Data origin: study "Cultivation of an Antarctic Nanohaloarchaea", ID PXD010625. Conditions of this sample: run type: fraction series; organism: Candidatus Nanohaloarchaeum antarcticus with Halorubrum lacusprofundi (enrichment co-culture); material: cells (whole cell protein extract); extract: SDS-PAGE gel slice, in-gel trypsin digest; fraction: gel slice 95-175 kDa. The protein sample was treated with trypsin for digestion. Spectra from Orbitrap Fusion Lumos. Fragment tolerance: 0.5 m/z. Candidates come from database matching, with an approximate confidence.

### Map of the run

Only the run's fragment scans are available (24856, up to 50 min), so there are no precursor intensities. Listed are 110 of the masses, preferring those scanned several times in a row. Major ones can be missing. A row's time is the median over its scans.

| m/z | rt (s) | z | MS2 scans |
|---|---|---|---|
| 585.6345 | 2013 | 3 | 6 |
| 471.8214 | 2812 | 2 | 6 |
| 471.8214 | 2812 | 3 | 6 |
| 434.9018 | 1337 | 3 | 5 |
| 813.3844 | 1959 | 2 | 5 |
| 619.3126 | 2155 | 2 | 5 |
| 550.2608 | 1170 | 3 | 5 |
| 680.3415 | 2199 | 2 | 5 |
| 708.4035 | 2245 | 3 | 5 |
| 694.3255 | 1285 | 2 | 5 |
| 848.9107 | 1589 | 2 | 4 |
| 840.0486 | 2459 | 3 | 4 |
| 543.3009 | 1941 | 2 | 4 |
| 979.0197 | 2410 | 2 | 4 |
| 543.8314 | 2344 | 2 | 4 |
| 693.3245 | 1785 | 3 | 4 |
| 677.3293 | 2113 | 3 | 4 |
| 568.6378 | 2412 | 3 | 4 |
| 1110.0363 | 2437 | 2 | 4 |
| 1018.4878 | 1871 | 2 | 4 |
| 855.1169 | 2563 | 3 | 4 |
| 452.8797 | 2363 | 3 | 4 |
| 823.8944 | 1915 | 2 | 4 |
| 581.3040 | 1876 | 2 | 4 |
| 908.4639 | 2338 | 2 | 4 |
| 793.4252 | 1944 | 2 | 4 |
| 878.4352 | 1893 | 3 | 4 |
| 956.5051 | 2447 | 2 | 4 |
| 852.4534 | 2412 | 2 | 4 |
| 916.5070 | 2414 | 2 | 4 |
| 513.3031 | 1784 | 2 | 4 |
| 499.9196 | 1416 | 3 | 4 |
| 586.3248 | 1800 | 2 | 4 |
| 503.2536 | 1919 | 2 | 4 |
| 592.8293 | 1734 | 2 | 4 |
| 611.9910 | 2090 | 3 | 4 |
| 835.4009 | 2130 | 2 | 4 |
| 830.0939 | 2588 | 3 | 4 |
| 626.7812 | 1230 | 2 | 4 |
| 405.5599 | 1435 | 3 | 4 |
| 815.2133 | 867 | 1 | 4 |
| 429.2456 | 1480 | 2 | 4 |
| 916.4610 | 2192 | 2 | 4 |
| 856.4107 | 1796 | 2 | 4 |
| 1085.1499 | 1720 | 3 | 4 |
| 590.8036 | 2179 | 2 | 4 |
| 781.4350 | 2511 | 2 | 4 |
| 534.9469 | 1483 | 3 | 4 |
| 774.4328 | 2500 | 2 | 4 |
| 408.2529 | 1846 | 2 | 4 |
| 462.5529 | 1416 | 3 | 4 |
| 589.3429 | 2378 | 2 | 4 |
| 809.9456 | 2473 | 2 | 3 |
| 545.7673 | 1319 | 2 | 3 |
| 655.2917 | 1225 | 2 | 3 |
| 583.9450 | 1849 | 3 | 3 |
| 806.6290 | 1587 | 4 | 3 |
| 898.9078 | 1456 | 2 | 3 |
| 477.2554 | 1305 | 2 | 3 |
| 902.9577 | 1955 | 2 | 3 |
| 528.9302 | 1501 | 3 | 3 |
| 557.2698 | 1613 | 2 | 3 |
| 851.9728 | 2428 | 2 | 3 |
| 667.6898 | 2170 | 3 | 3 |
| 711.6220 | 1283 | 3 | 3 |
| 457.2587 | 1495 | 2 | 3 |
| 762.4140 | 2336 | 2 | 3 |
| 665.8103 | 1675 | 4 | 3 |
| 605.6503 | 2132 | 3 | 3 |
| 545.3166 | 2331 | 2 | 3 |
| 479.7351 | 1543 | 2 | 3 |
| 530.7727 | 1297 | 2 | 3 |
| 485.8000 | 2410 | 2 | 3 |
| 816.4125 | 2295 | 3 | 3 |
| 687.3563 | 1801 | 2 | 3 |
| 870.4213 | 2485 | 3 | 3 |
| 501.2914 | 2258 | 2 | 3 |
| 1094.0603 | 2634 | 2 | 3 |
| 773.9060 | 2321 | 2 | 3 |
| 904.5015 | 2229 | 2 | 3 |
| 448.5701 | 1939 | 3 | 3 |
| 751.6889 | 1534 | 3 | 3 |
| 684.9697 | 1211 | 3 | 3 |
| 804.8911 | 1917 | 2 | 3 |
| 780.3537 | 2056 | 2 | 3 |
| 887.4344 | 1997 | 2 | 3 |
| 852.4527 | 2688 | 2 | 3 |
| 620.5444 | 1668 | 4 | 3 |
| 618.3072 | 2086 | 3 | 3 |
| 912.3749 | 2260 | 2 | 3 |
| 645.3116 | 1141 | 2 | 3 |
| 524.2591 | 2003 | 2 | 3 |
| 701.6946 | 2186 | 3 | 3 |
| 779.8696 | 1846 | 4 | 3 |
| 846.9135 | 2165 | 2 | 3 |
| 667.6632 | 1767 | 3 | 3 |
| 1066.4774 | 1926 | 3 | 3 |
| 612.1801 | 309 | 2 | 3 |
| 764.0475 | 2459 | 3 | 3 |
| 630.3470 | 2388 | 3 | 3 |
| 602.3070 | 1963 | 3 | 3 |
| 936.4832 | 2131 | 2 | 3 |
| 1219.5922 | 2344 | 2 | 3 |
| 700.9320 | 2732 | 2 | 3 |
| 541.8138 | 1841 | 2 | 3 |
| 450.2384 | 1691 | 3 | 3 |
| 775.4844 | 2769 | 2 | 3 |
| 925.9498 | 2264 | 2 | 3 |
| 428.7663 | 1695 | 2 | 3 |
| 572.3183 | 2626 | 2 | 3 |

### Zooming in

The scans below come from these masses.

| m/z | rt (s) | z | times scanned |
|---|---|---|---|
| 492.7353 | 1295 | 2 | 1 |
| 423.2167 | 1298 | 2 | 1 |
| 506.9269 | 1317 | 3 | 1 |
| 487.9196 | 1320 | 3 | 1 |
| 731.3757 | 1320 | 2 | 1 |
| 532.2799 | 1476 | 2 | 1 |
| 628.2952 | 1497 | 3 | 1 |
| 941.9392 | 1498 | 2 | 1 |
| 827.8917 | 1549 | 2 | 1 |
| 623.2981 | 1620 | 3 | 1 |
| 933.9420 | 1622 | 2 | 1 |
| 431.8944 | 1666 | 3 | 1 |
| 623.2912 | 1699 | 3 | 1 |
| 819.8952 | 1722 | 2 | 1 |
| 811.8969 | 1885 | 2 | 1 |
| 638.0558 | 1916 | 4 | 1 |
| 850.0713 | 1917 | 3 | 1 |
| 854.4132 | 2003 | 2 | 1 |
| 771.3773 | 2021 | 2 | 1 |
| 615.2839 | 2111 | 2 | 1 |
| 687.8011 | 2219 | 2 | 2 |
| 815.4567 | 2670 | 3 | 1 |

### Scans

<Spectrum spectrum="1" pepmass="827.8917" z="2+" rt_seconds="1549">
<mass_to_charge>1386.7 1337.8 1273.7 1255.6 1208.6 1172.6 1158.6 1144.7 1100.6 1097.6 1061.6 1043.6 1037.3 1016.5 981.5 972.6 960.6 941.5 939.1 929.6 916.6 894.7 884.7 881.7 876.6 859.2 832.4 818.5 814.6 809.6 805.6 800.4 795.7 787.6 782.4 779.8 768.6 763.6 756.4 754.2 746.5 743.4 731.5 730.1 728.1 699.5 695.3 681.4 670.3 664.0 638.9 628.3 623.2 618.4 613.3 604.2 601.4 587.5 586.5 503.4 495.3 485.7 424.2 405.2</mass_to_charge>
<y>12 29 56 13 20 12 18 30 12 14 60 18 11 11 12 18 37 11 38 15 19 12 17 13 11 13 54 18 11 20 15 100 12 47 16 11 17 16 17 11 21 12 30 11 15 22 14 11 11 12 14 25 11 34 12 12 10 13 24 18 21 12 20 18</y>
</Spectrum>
Putative peptide: VAM(+15.99)EM(+15.99)TQTLNVTER
Conf.: secure, 99%
Interpreted peaks:
y9: 1061.6
y7: 832.4
y8: 960.6
y5: 618.4
y6: 731.5
y11: 1337.8
y10: 1208.6
y3: 405.2
y9-H2O: 1043.6
b6: 695.3

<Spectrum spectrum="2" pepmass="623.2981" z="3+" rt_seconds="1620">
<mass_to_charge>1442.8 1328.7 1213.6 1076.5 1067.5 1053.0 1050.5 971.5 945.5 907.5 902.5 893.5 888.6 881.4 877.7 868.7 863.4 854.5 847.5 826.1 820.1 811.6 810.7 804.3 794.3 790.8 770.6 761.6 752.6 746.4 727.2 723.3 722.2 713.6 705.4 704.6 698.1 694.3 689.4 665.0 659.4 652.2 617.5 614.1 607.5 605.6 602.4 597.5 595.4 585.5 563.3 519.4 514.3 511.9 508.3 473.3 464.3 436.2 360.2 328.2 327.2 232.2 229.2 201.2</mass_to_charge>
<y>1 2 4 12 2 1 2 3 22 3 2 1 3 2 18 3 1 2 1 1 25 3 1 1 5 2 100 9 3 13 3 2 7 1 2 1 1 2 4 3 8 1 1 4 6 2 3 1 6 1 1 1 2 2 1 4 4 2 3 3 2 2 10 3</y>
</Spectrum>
Putative peptide: IDVPNDHMGAASGEIQGR with an M+1 precursor
Conf.: secure, 99%
Interpreted peaks:
y15++: 770.6
y16++: 820.1
y10: 945.5
y17++: 877.7
y7: 746.4
y11: 1076.5
b2: 229.2
y15-H2O++: 761.6
y6: 659.4
y12++: 607.5
y10-H2O++: 464.3
y12: 1213.6
y5: 602.4
y13++: 665.0
y9: 888.6
b3: 328.2
a2: 201.2
y3: 360.2
b10: 1050.5
y13: 1328.7

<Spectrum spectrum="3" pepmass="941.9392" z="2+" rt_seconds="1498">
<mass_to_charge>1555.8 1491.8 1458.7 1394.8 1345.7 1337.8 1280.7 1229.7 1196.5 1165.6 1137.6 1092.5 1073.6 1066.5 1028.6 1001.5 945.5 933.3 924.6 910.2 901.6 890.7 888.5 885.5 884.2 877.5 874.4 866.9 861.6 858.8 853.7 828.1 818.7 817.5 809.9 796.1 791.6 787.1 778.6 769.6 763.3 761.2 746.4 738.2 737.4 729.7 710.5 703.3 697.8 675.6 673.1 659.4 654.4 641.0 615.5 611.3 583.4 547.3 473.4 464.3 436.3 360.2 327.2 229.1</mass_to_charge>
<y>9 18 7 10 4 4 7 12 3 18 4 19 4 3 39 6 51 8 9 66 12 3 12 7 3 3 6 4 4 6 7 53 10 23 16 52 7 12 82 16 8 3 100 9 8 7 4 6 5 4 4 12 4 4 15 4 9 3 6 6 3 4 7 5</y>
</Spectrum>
Putative peptide: IDVPNDHM(+15.99)GAASGEIQGR
Conf.: secure, 99%
Interpreted peaks:
y7: 746.4
y15++: 778.6
y16++: 828.1
y10: 945.5
y8: 817.5
y11: 1092.5
y15-H2O++: 769.6
y12++: 615.5
y9: 888.5
y6: 659.4
y12: 1229.7
y8 13C: 818.7
y15: 1555.8
a7: 763.3
y17++: 885.5
y14: 1458.7
b7: 791.6
y10-H2O++: 464.3
y4: 473.4
b2: 229.1
y13++: 673.1
b6: 654.4
y3: 360.2
b11: 1137.6
b10: 1066.5
a12: 1196.5

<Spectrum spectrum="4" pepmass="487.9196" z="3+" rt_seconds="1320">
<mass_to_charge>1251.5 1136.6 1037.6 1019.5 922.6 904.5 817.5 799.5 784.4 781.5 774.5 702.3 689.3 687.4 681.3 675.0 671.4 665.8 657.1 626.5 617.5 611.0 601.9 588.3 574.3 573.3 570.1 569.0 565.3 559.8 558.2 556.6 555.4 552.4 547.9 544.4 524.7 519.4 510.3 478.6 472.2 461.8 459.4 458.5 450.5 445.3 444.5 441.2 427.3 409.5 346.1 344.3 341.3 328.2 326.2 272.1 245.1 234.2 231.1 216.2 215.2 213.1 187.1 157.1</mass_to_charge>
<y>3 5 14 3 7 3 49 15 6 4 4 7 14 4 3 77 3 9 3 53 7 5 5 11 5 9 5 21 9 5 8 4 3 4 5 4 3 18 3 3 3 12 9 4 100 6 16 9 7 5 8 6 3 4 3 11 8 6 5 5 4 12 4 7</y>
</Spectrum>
Putative peptide: IPDVDGSGRPPHSK
Conf.: secure, 99%
Interpreted peaks:
y13+++: 450.5
y13++: 675.0
y12++: 626.5
y11++: 569.0
y10++: 519.4
y13-H2O+++: 444.5
y10: 1037.6
b4++: 213.1
y9++: 461.8
y13-H2O++: 665.8
y5: 565.3
y9: 922.6
y2: 234.2
y2-H2O: 216.2
y11: 1136.6
y12: 1251.5
y9-H2O: 904.5
b3: 326.2

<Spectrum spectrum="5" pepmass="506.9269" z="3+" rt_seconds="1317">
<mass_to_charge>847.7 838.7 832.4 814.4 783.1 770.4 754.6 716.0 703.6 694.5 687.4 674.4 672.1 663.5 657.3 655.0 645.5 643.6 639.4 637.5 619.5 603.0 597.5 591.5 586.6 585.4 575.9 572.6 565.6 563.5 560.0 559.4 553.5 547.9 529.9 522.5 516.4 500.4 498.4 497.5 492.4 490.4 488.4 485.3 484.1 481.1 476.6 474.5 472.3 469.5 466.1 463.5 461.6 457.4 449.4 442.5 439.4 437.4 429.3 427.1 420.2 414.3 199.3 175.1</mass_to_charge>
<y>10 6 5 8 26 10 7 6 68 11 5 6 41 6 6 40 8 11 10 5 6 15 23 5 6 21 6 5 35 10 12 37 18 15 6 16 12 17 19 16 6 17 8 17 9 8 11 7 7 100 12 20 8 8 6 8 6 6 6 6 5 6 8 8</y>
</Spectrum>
Putative peptide: IPDVDGSGRPPH(+57.02)SK
Conf.: outside chance, 35%
Other candidates: IPDVD(+57.02)GSGRPPHSK (outside chance, 20%); something unlisted (uncertain, 45%)
These differ only in where the modification sits.
Interpreted peaks (top candidate):
y13+++: 469.5
y13++: 703.6
y12++: 655.0
y11++ or b6: 597.5
y9++: 490.4
y10++: 547.9
b12++: 643.6
y8++: 461.6
b9++: 449.4

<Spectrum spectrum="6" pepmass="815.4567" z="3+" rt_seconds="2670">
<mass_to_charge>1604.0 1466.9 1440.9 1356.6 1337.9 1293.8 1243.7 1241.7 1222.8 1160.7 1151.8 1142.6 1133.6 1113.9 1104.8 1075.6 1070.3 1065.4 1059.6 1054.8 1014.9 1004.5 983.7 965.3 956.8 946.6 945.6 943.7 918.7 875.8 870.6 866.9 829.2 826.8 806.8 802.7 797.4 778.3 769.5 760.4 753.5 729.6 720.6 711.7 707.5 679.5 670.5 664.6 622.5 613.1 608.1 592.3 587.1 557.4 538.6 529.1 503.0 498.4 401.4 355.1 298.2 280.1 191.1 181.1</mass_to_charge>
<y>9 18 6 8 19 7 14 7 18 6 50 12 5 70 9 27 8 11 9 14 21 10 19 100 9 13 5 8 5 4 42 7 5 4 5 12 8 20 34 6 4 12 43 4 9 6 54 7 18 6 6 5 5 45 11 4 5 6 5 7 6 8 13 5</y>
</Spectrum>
Putative peptide: AFPTVPVEHEDAPALTVLGVLLR
Conf.: secure, 99%
Interpreted peaks:
y18++: 965.3
y21++: 1113.9
y6: 670.5
y11: 1151.8
y5: 557.4
y8: 870.6
y7: 769.5
y19++: 1014.9
y9: 983.7
y13: 1337.9
y14: 1466.9
y12: 1222.8
y10: 1054.8
a2: 191.1
y15++: 802.7
y20++: 1065.4
y21-H2O++: 1104.8
y15: 1604.0
b21-H2O++: 1070.3
y16++: 866.9
b12: 1293.8
b5-H2O: 498.4
b3-H2O: 298.2
y3: 401.4

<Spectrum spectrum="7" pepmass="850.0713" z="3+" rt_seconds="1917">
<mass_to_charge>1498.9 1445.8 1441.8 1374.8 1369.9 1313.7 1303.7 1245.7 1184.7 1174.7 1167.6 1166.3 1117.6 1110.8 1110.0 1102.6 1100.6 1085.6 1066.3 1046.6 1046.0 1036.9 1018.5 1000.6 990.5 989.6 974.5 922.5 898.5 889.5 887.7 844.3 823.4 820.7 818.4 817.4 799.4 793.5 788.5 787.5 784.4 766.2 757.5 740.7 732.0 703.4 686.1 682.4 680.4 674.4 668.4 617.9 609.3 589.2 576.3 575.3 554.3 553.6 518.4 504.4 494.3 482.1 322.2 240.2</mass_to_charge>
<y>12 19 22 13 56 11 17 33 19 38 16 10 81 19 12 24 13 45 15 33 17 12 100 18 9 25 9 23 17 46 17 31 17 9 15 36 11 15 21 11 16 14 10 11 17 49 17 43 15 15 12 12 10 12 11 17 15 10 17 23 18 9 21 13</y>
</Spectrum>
Putative peptide: VTEKNC(+57.02)EELAEKVEADWEVNR
Conf.: secure, 99%
Interpreted peaks:
y8: 1018.5
y9: 1117.6
y5: 703.4
y7: 889.5
b9-H2O: 1085.6
y19++: 1174.7
y20+++: 817.4
y10: 1245.7
y12: 1445.8
b11: 1303.7
y17++: 1046.0
b5-H2O or b14+++: 554.3
y6: 818.4
b13++: 766.2
y9-NH3: 1100.6
y11: 1374.8
y18++: 1110.0
y18+++: 740.7

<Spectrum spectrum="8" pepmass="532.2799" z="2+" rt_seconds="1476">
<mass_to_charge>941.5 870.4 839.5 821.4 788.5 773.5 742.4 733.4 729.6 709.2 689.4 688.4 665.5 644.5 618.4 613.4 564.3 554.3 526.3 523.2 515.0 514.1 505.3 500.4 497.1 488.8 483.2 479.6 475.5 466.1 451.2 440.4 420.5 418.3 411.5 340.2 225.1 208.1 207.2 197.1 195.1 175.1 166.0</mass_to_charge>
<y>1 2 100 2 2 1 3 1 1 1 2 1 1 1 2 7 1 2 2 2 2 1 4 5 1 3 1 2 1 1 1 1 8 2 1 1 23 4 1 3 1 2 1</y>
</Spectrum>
Putative peptide: SHPELPVER
Conf.: secure, 99%
Interpreted peaks:
y7: 839.5
b2: 225.1
y7++: 420.5
y5: 613.4
y4: 500.4
b2-NH3: 208.1
a2: 197.1
y8++: 488.8

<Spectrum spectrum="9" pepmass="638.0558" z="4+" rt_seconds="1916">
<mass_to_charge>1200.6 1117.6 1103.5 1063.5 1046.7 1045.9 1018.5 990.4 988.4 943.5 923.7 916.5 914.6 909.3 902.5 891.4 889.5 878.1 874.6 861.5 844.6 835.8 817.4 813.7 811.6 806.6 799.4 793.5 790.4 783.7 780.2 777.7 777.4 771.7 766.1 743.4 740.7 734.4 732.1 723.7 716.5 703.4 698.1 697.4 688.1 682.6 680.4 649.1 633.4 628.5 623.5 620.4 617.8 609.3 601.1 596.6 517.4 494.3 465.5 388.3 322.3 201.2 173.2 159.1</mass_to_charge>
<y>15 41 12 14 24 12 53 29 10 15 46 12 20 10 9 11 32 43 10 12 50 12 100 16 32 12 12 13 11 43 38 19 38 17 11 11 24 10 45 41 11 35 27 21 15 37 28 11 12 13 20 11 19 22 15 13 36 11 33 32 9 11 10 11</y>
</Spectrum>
Putative peptide: VTEKNC(+57.02)EELAEKVEADWEVNR with an M+1 precursor
Conf.: secure, 99%
Interpreted peaks:
y20+++: 817.4
y8: 1018.5
y14++: 844.6
b16++: 923.7
y19+++: 783.7
y9: 1117.6
y12++: 723.7
y13++: 780.2
y4: 517.4
y5: 703.4
y3: 388.3
y7: 889.5
b8: 990.4
y18+++: 740.7
y10++: 623.5
b16-H2O++: 914.6
y11++: 688.1
precursor-H2O++++: 633.4
b9: 1103.5
y17++: 1045.9
b7: 861.5
b2: 201.2
b13++: 766.1
imm W: 159.1
b12++: 716.5
a2: 173.2
y15++: 909.3

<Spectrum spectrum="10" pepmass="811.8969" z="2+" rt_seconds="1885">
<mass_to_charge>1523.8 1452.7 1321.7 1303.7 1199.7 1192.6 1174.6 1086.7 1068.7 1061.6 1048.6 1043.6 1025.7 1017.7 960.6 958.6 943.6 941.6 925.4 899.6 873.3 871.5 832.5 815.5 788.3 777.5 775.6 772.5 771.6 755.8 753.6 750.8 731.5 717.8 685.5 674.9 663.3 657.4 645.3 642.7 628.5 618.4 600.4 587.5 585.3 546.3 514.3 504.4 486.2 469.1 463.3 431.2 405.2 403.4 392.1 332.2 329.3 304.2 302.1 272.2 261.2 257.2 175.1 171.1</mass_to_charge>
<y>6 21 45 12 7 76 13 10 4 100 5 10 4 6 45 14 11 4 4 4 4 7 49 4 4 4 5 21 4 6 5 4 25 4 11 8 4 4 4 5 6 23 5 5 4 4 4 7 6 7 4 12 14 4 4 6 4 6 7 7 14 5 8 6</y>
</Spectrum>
Relative to scan 1, this peptide measures about 31.99 Da lighter. The peaks in common include that scan's y3, y5, y6, y7, y8 and y9. Shifted by that mass: that scan's b6 to 663.3.
Putative peptide: VAMEMTQTLNVTER
Conf.: secure, 99%
Interpreted peaks:
y9: 1061.6
y10: 1192.6
y7: 832.5
y8: 960.6
y11: 1321.7
y6: 731.5
y5: 618.4
y12: 1452.7
y3: 405.2
y10-H2O: 1174.6
b4: 431.2
y11-H2O: 1303.7
y9-H2O: 1043.6
y1: 175.1
y4: 504.4
b3: 302.1
b2: 171.1
y2: 304.2
y13: 1523.8
y4-H2O: 486.2
y5-H2O: 600.4
b6: 663.3
b6-H2O: 645.3
a4: 403.4
y7-NH3: 815.5

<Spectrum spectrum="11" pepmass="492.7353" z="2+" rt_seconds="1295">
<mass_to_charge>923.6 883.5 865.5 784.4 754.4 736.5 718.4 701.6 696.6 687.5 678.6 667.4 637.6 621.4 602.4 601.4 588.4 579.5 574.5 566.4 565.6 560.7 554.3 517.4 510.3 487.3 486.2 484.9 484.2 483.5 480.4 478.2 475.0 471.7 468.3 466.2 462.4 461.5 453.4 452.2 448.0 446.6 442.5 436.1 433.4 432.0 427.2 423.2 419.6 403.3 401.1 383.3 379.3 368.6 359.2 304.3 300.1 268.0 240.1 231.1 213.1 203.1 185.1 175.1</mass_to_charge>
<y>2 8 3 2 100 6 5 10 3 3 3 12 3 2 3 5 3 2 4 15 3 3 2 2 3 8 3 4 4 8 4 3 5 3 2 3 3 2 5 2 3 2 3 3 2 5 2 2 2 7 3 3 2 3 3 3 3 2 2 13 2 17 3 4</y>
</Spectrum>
Putative peptide: TESTYVER
Conf.: secure, 99%
Interpreted peaks:
y6: 754.4
a2: 203.1
y4: 566.4
b2: 231.1
y5: 667.4
y7: 883.5
y3: 403.3
y6-H2O: 736.5
y1: 175.1
y7-H2O: 865.5
b4-H2O: 401.1
b3-H2O: 300.1
y2: 304.3
b2-H2O: 213.1

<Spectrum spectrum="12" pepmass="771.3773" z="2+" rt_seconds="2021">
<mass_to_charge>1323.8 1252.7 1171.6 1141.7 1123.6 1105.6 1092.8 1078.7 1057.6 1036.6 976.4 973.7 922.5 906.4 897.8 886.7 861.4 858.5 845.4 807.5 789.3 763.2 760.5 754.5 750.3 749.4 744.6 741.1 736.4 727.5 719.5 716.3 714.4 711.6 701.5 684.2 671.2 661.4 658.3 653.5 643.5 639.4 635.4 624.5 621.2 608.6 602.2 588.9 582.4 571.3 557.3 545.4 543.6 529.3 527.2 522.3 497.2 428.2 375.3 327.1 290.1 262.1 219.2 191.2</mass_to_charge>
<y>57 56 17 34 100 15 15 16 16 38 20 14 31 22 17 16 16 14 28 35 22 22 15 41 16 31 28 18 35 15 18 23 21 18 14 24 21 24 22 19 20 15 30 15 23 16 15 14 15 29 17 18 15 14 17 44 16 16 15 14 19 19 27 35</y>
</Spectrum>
Putative peptide: FAAESNDATIFLDK
Conf.: secure, 99%
Interpreted peaks:
y10: 1123.6
y12: 1323.8
y11: 1252.7
y4: 522.3
y9: 1036.6
y6: 736.4
y7: 807.5
a2: 191.2
y8: 922.5
y5: 635.4
b2: 219.2
b8-NH3: 789.3
b3: 290.1
y2 or a3: 262.1
y3: 375.3
y10-H2O: 1105.6

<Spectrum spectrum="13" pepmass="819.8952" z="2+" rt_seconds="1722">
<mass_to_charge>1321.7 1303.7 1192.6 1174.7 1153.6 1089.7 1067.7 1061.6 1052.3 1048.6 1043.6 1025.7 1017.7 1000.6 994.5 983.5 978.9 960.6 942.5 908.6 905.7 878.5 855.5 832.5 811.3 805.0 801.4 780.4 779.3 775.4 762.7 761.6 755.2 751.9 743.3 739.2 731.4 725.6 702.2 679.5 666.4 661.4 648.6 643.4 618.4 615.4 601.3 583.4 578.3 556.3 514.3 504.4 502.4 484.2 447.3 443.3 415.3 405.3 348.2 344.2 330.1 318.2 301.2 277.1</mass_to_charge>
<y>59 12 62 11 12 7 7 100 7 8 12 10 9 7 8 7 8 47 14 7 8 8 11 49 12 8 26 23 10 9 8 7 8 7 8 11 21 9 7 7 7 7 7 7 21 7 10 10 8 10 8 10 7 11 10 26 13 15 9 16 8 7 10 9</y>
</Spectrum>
Compared with scan 1, this peptide measures about 15.99 Da lighter. The peaks in common include that scan's y3, y5, y6, y7, y8 and y9. Shifted by that mass: scan 1's b6 to 679.5, y10 to 1192.6, y11 to 1321.7.
Putative peptide: VAM(+15.99)EMTQTLNVTER
Conf.: secure, 99%
Interpreted peaks:
y9: 1061.6
y10: 1192.6
y11: 1321.7
y7: 832.5
y8: 960.6
y5: 618.4
y6: 731.4
y3: 405.3
y8-H2O: 942.5
y9-H2O: 1043.6
y11-H2O: 1303.7
y10-H2O: 1174.7
y4: 504.4
b4: 447.3
y5-NH3: 601.3
b5: 578.3
b6: 679.5
y13-H2O++: 761.6
b3: 318.2
b8: 908.6

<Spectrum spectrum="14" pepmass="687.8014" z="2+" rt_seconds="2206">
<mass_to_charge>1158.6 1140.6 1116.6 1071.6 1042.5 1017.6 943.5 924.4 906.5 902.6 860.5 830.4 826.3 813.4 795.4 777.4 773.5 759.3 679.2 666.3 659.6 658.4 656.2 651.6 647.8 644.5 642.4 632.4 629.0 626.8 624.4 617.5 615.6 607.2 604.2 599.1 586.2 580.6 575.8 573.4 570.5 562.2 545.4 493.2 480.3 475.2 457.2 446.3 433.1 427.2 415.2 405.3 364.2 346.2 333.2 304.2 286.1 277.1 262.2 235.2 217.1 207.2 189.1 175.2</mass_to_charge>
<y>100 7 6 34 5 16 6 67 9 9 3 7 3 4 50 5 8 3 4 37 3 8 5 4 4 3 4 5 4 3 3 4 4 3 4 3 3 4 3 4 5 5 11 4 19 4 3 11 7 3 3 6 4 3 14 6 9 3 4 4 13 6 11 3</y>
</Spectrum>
Putative peptide: SESFEEWFASR
Conf.: secure, 99%
Interpreted peaks:
y9: 1158.6
y7: 924.4
y6: 795.4
y5: 666.3
y8: 1071.6
y4: 480.3
y3: 333.2
b2: 217.1
a2: 189.1
y7-H2O: 906.5
b3-H2O: 286.1
b4-H2O: 433.1
y9-H2O: 1140.6
b3: 304.2
b5-H2O: 562.2
b8: 1042.5
y6-H2O: 777.4
y2: 262.2
y1: 175.2

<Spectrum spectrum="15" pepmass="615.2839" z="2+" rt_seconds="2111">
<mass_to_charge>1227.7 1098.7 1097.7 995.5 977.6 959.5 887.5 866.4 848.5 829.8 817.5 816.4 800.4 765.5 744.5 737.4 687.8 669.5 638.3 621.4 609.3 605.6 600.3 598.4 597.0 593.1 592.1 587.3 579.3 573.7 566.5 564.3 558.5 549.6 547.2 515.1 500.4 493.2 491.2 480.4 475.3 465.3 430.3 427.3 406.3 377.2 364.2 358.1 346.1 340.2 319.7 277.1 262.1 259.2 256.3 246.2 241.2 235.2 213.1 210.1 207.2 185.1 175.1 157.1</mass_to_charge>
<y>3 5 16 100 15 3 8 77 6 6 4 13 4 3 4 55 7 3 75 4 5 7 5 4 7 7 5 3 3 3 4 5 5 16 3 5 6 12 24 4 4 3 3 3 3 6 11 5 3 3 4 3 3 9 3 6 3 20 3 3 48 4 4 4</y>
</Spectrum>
Putative peptide: SFEEVFNMAR
Conf.: secure, 99%
Interpreted peaks:
y8: 995.5
y7: 866.4
y5: 638.3
y6: 737.4
a2: 207.2
y4: 491.2
b2: 235.2
y8-H2O: 977.6
b4: 493.2
b3: 364.2
y7-H2O: 848.5
y3: 377.2
y2: 246.2
a5: 564.3
b4-H2O: 475.3
y1: 175.1
y5++: 319.7
y1-H2O: 157.1
b3-H2O: 346.1
a4: 465.3

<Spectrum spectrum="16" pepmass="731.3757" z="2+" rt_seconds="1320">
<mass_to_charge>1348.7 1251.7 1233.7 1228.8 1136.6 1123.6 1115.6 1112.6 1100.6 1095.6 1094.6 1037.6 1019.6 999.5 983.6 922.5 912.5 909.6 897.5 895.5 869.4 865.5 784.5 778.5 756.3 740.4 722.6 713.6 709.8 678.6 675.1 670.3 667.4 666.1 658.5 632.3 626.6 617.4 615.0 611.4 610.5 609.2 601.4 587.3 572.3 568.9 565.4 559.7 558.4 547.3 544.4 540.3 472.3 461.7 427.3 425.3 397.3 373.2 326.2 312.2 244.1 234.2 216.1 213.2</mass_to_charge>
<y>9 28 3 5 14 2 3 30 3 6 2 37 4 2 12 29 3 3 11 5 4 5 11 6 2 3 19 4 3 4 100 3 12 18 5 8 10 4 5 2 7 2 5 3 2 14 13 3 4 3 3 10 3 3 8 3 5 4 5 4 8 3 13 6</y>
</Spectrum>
The same neutral mass as scan 4, at another charge and at about the same time. Shared peaks include that scan's y5, y9, y10, y11, y11++, y12, y12++ and y13++.
Putative peptide: IPDVDGSGRPPHSK
Conf.: secure, 99%
Interpreted peaks:
y13++: 675.1
y10: 1037.6
y9: 922.5
y12: 1251.7
precursor-H2O++: 722.6
y13-H2O++: 666.1
y11: 1136.6
y11++: 568.9
y5: 565.4
y2-H2O: 216.1
b9: 897.5
y12++: 626.6
b5: 540.3
y13: 1348.7
y7: 778.5
y8: 865.5
b3: 326.2
b12: 1228.8
a4: 397.3
y10-H2O: 1019.6
y12-H2O: 1233.7
y5-H2O: 547.3
y2: 234.2
b4: 425.3

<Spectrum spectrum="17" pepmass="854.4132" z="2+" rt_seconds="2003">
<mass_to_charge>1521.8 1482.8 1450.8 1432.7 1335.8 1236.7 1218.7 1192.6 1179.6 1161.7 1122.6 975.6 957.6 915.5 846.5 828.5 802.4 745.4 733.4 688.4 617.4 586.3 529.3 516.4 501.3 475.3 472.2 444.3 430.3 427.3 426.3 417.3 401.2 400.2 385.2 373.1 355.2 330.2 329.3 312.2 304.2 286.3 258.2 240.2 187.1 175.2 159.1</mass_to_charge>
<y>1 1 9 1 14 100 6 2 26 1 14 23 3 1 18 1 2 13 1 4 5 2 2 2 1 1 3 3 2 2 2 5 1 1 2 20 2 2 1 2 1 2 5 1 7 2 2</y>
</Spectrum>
Putative peptide: DAADVGGFETGATVLER
Conf.: secure, 99%
Interpreted peaks:
y12: 1236.7
y11: 1179.6
y9: 975.6
b4: 373.1
y8: 846.5
y10: 1122.6
y13: 1335.8
y7: 745.4
y14: 1450.8
b2: 187.1
y12-H2O: 1218.7
b3: 258.2
y5: 617.4
y3: 417.3
y6: 688.4
y9-H2O: 957.6
b5: 472.2
a5: 444.3
b7: 586.3
b13: 1192.6
y1: 175.2
y4: 516.4
a2: 159.1
b4-H2O: 355.2
b6: 529.3
y11-H2O: 1161.7
y8-H2O: 828.5
y2: 304.2
y14-H2O: 1432.7

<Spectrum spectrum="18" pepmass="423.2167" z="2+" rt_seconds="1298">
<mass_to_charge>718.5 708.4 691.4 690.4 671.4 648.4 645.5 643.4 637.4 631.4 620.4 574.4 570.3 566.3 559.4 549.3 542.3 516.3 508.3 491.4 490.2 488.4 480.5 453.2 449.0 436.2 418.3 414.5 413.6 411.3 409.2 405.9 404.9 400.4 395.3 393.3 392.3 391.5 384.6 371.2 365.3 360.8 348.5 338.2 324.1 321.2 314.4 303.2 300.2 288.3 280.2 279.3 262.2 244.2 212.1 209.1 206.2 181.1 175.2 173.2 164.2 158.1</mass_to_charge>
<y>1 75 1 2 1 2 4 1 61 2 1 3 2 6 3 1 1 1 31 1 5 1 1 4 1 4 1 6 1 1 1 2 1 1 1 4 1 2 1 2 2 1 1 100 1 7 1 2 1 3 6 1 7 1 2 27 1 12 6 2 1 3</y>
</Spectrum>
Putative peptide: HAAIDYR
Conf.: secure, 99%
Interpreted peaks:
y2: 338.2
y6: 708.4
y5: 637.4
b5: 508.3
b2: 209.1
a2: 181.1
y2-NH3: 321.2
b3-H2O: 262.2
b3: 280.2
y4: 566.3
y1: 175.2
b5-H2O: 490.2
b4: 393.3
y3-NH3: 436.2
y3: 453.2
y1-NH3: 158.1
y6-H2O: 690.4
b5-H2O 13C: 491.4
y6-H2O 13C: 691.4

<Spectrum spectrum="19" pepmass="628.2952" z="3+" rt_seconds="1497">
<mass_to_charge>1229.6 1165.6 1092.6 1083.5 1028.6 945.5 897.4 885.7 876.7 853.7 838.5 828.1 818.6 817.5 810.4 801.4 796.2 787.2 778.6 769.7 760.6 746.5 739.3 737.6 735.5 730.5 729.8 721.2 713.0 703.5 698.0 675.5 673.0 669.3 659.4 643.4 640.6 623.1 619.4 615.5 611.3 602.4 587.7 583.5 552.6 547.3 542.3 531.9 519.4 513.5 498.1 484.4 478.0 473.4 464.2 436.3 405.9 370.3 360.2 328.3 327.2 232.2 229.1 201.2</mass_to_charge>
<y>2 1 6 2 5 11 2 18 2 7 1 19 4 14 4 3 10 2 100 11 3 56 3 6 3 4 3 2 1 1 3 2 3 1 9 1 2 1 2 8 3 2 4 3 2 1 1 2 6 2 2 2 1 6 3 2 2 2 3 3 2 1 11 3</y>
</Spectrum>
The same neutral mass as scan 3, in a different charge state and at about the same time. Shared peaks include scan 3's y10, y11, y12, y12++, y13++, y15++, y16++ and y17++.
Putative peptide: IDVPNDHM(+15.99)GAASGEIQGR
Conf.: secure, 99%
Interpreted peaks:
y15++: 778.6
y7: 746.5
y16++: 828.1
y17++: 885.7
y8: 817.5
y10: 945.5
y15-H2O++: 769.7
b2: 229.1
y6: 659.4
y12++: 615.5
y11: 1092.6
y8 13C: 818.6
y13++: 673.0
y3: 360.2
a2: 201.2
b3: 328.3
y5: 602.4
y12: 1229.6
y2: 232.2

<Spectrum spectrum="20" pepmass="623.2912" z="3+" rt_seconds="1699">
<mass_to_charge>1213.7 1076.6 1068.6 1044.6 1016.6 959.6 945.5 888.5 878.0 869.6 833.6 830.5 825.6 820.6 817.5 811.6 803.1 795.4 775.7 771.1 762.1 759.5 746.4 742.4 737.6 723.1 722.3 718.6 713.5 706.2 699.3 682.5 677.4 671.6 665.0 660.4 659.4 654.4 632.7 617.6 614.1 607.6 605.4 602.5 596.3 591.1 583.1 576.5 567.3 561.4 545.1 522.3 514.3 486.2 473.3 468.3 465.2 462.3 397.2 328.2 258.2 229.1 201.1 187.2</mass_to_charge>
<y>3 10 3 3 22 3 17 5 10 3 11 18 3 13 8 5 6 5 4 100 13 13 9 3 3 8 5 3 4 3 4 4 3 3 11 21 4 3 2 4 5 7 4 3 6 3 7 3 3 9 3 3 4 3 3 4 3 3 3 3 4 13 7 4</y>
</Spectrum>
Compared with scan 19, this peptide measures about 15.01 Da lighter. Recurring here: that scan's b2, y5, y6, y7, y8 and y10. Moved by the same mass, divided by the ion's charge: that scan's y12++ to 607.6, y13++ to 665.0, y15++ to 771.1, y16++ to 820.6, y17++ to 878.0.
Putative peptide: IDVPN(+0.98)DHMGAASGEIQGR
Conf.: probable, 95%
Interpreted peaks:
y15++: 771.1
y10: 945.5
y16++: 820.6
y15-H2O++: 762.1
b2: 229.1
y13++: 665.0
y17++: 878.0
y11: 1076.6
y7: 746.4
y8: 817.5
y12++: 607.6
a2: 201.1
y9: 888.5
b12++: 605.4
y6: 659.4
y5: 602.5
b8++: 462.3
y12: 1213.7
b5-H2O: 522.3

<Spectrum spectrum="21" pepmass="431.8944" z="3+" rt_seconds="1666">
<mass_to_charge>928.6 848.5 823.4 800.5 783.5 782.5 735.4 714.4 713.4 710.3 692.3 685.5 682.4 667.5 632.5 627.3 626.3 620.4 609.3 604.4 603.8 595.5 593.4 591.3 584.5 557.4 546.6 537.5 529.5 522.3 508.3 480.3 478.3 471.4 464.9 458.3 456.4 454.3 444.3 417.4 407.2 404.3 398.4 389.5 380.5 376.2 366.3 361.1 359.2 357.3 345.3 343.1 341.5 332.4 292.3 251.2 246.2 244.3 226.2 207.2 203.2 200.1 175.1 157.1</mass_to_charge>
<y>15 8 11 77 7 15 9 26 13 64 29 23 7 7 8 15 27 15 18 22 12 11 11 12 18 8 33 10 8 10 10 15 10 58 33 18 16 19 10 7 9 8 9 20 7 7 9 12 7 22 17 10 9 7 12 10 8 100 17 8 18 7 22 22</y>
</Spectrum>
Putative peptide: SDYKDTLNLPK
Conf.: secure, 99%
Interpreted peaks:
y2: 244.3
y7: 800.5
b6: 710.3
y4: 471.4
y8++: 464.9
y9++: 546.6
b6-H2O: 692.3
y6: 685.5
y3: 357.3
a2: 175.1
y4-NH3: 454.3
b5: 609.3
y5: 584.5
b2: 203.2
y2-H2O: 226.2
y8: 928.6
b5-H2O: 591.3
b7: 823.4
b3: 366.3
y6-H2O: 667.5

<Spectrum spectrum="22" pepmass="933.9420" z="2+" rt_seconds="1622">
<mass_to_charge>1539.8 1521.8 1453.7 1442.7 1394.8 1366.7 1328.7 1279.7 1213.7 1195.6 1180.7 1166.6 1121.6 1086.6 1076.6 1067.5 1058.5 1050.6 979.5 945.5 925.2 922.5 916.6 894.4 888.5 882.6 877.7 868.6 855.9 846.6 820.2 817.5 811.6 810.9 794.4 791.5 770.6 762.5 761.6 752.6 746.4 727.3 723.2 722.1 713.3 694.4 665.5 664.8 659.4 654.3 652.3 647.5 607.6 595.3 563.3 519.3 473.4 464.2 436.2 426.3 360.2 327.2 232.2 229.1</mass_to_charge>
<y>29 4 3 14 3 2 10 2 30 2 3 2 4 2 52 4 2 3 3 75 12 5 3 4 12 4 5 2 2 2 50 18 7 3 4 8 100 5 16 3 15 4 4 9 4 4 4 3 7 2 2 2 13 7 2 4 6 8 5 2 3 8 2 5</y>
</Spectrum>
Compared with scan 20, this peptide measures about 0.98 Da lighter. Shared peaks include scan 20's y9, y10, y11, y12, y12++, y13++, y15++ and y16++.
Putative peptide: IDVPNDHMGAASGEIQGR
Conf.: secure, 99%
Interpreted peaks:
y15++: 770.6
y10: 945.5
y11: 1076.6
y16++: 820.2
y12: 1213.7
y15: 1539.8
y8: 817.5
y15-H2O++: 761.6
y7: 746.4
y14: 1442.7
y12++: 607.6
y9: 888.5
precursor-H2O++: 925.2
y13: 1328.7
y14++: 722.1
y10-H2O++: 464.2
b7: 791.5
y6: 659.4
b2: 229.1
b8: 922.5
y15-H2O: 1521.8
a8: 894.4
b11: 1121.6
y13++: 664.8
y3: 360.2
b14: 1394.8
b9: 979.5
b10: 1050.6
a12: 1180.7
b6: 654.3
y11-H2O: 1058.5
a14: 1366.7
y2: 232.2
y12-H2O: 1195.6

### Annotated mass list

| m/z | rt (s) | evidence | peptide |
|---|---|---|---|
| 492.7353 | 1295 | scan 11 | TESTYVER |
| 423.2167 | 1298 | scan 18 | HAAIDYR |
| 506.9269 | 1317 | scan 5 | IPDVDGSGRPPH(+57.02)SK (only a guess) |
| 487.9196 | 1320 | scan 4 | IPDVDGSGRPPHSK |
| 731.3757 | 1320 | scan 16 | IPDVDGSGRPPHSK |
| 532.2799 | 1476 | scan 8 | SHPELPVER |
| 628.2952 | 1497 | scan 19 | IDVPNDHM(+15.99)GAASGEIQGR |
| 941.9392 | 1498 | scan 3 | IDVPNDHM(+15.99)GAASGEIQGR |
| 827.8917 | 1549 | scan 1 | VAM(+15.99)EM(+15.99)TQTLNVTER |
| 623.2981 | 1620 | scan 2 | IDVPNDHMGAASGEIQGR with an M+1 precursor |
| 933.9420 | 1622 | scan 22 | IDVPNDHMGAASGEIQGR |
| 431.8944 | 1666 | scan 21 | SDYKDTLNLPK |
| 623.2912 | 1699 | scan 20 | IDVPN(+0.98)DHMGAASGEIQGR |
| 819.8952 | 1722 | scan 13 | VAM(+15.99)EMTQTLNVTER |
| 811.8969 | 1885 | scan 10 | VAMEMTQTLNVTER |
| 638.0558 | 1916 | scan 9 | VTEKNC(+57.02)EELAEKVEADWEVNR with an M+1 precursor |
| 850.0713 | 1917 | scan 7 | VTEKNC(+57.02)EELAEKVEADWEVNR |
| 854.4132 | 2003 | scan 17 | DAADVGGFETGATVLER |
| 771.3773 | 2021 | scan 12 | FAAESNDATIFLDK |
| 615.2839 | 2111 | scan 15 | SFEEVFNMAR |
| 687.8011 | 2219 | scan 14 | SESFEEWFASR |
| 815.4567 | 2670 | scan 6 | AFPTVPVEHEDAPALTVLGVLLR |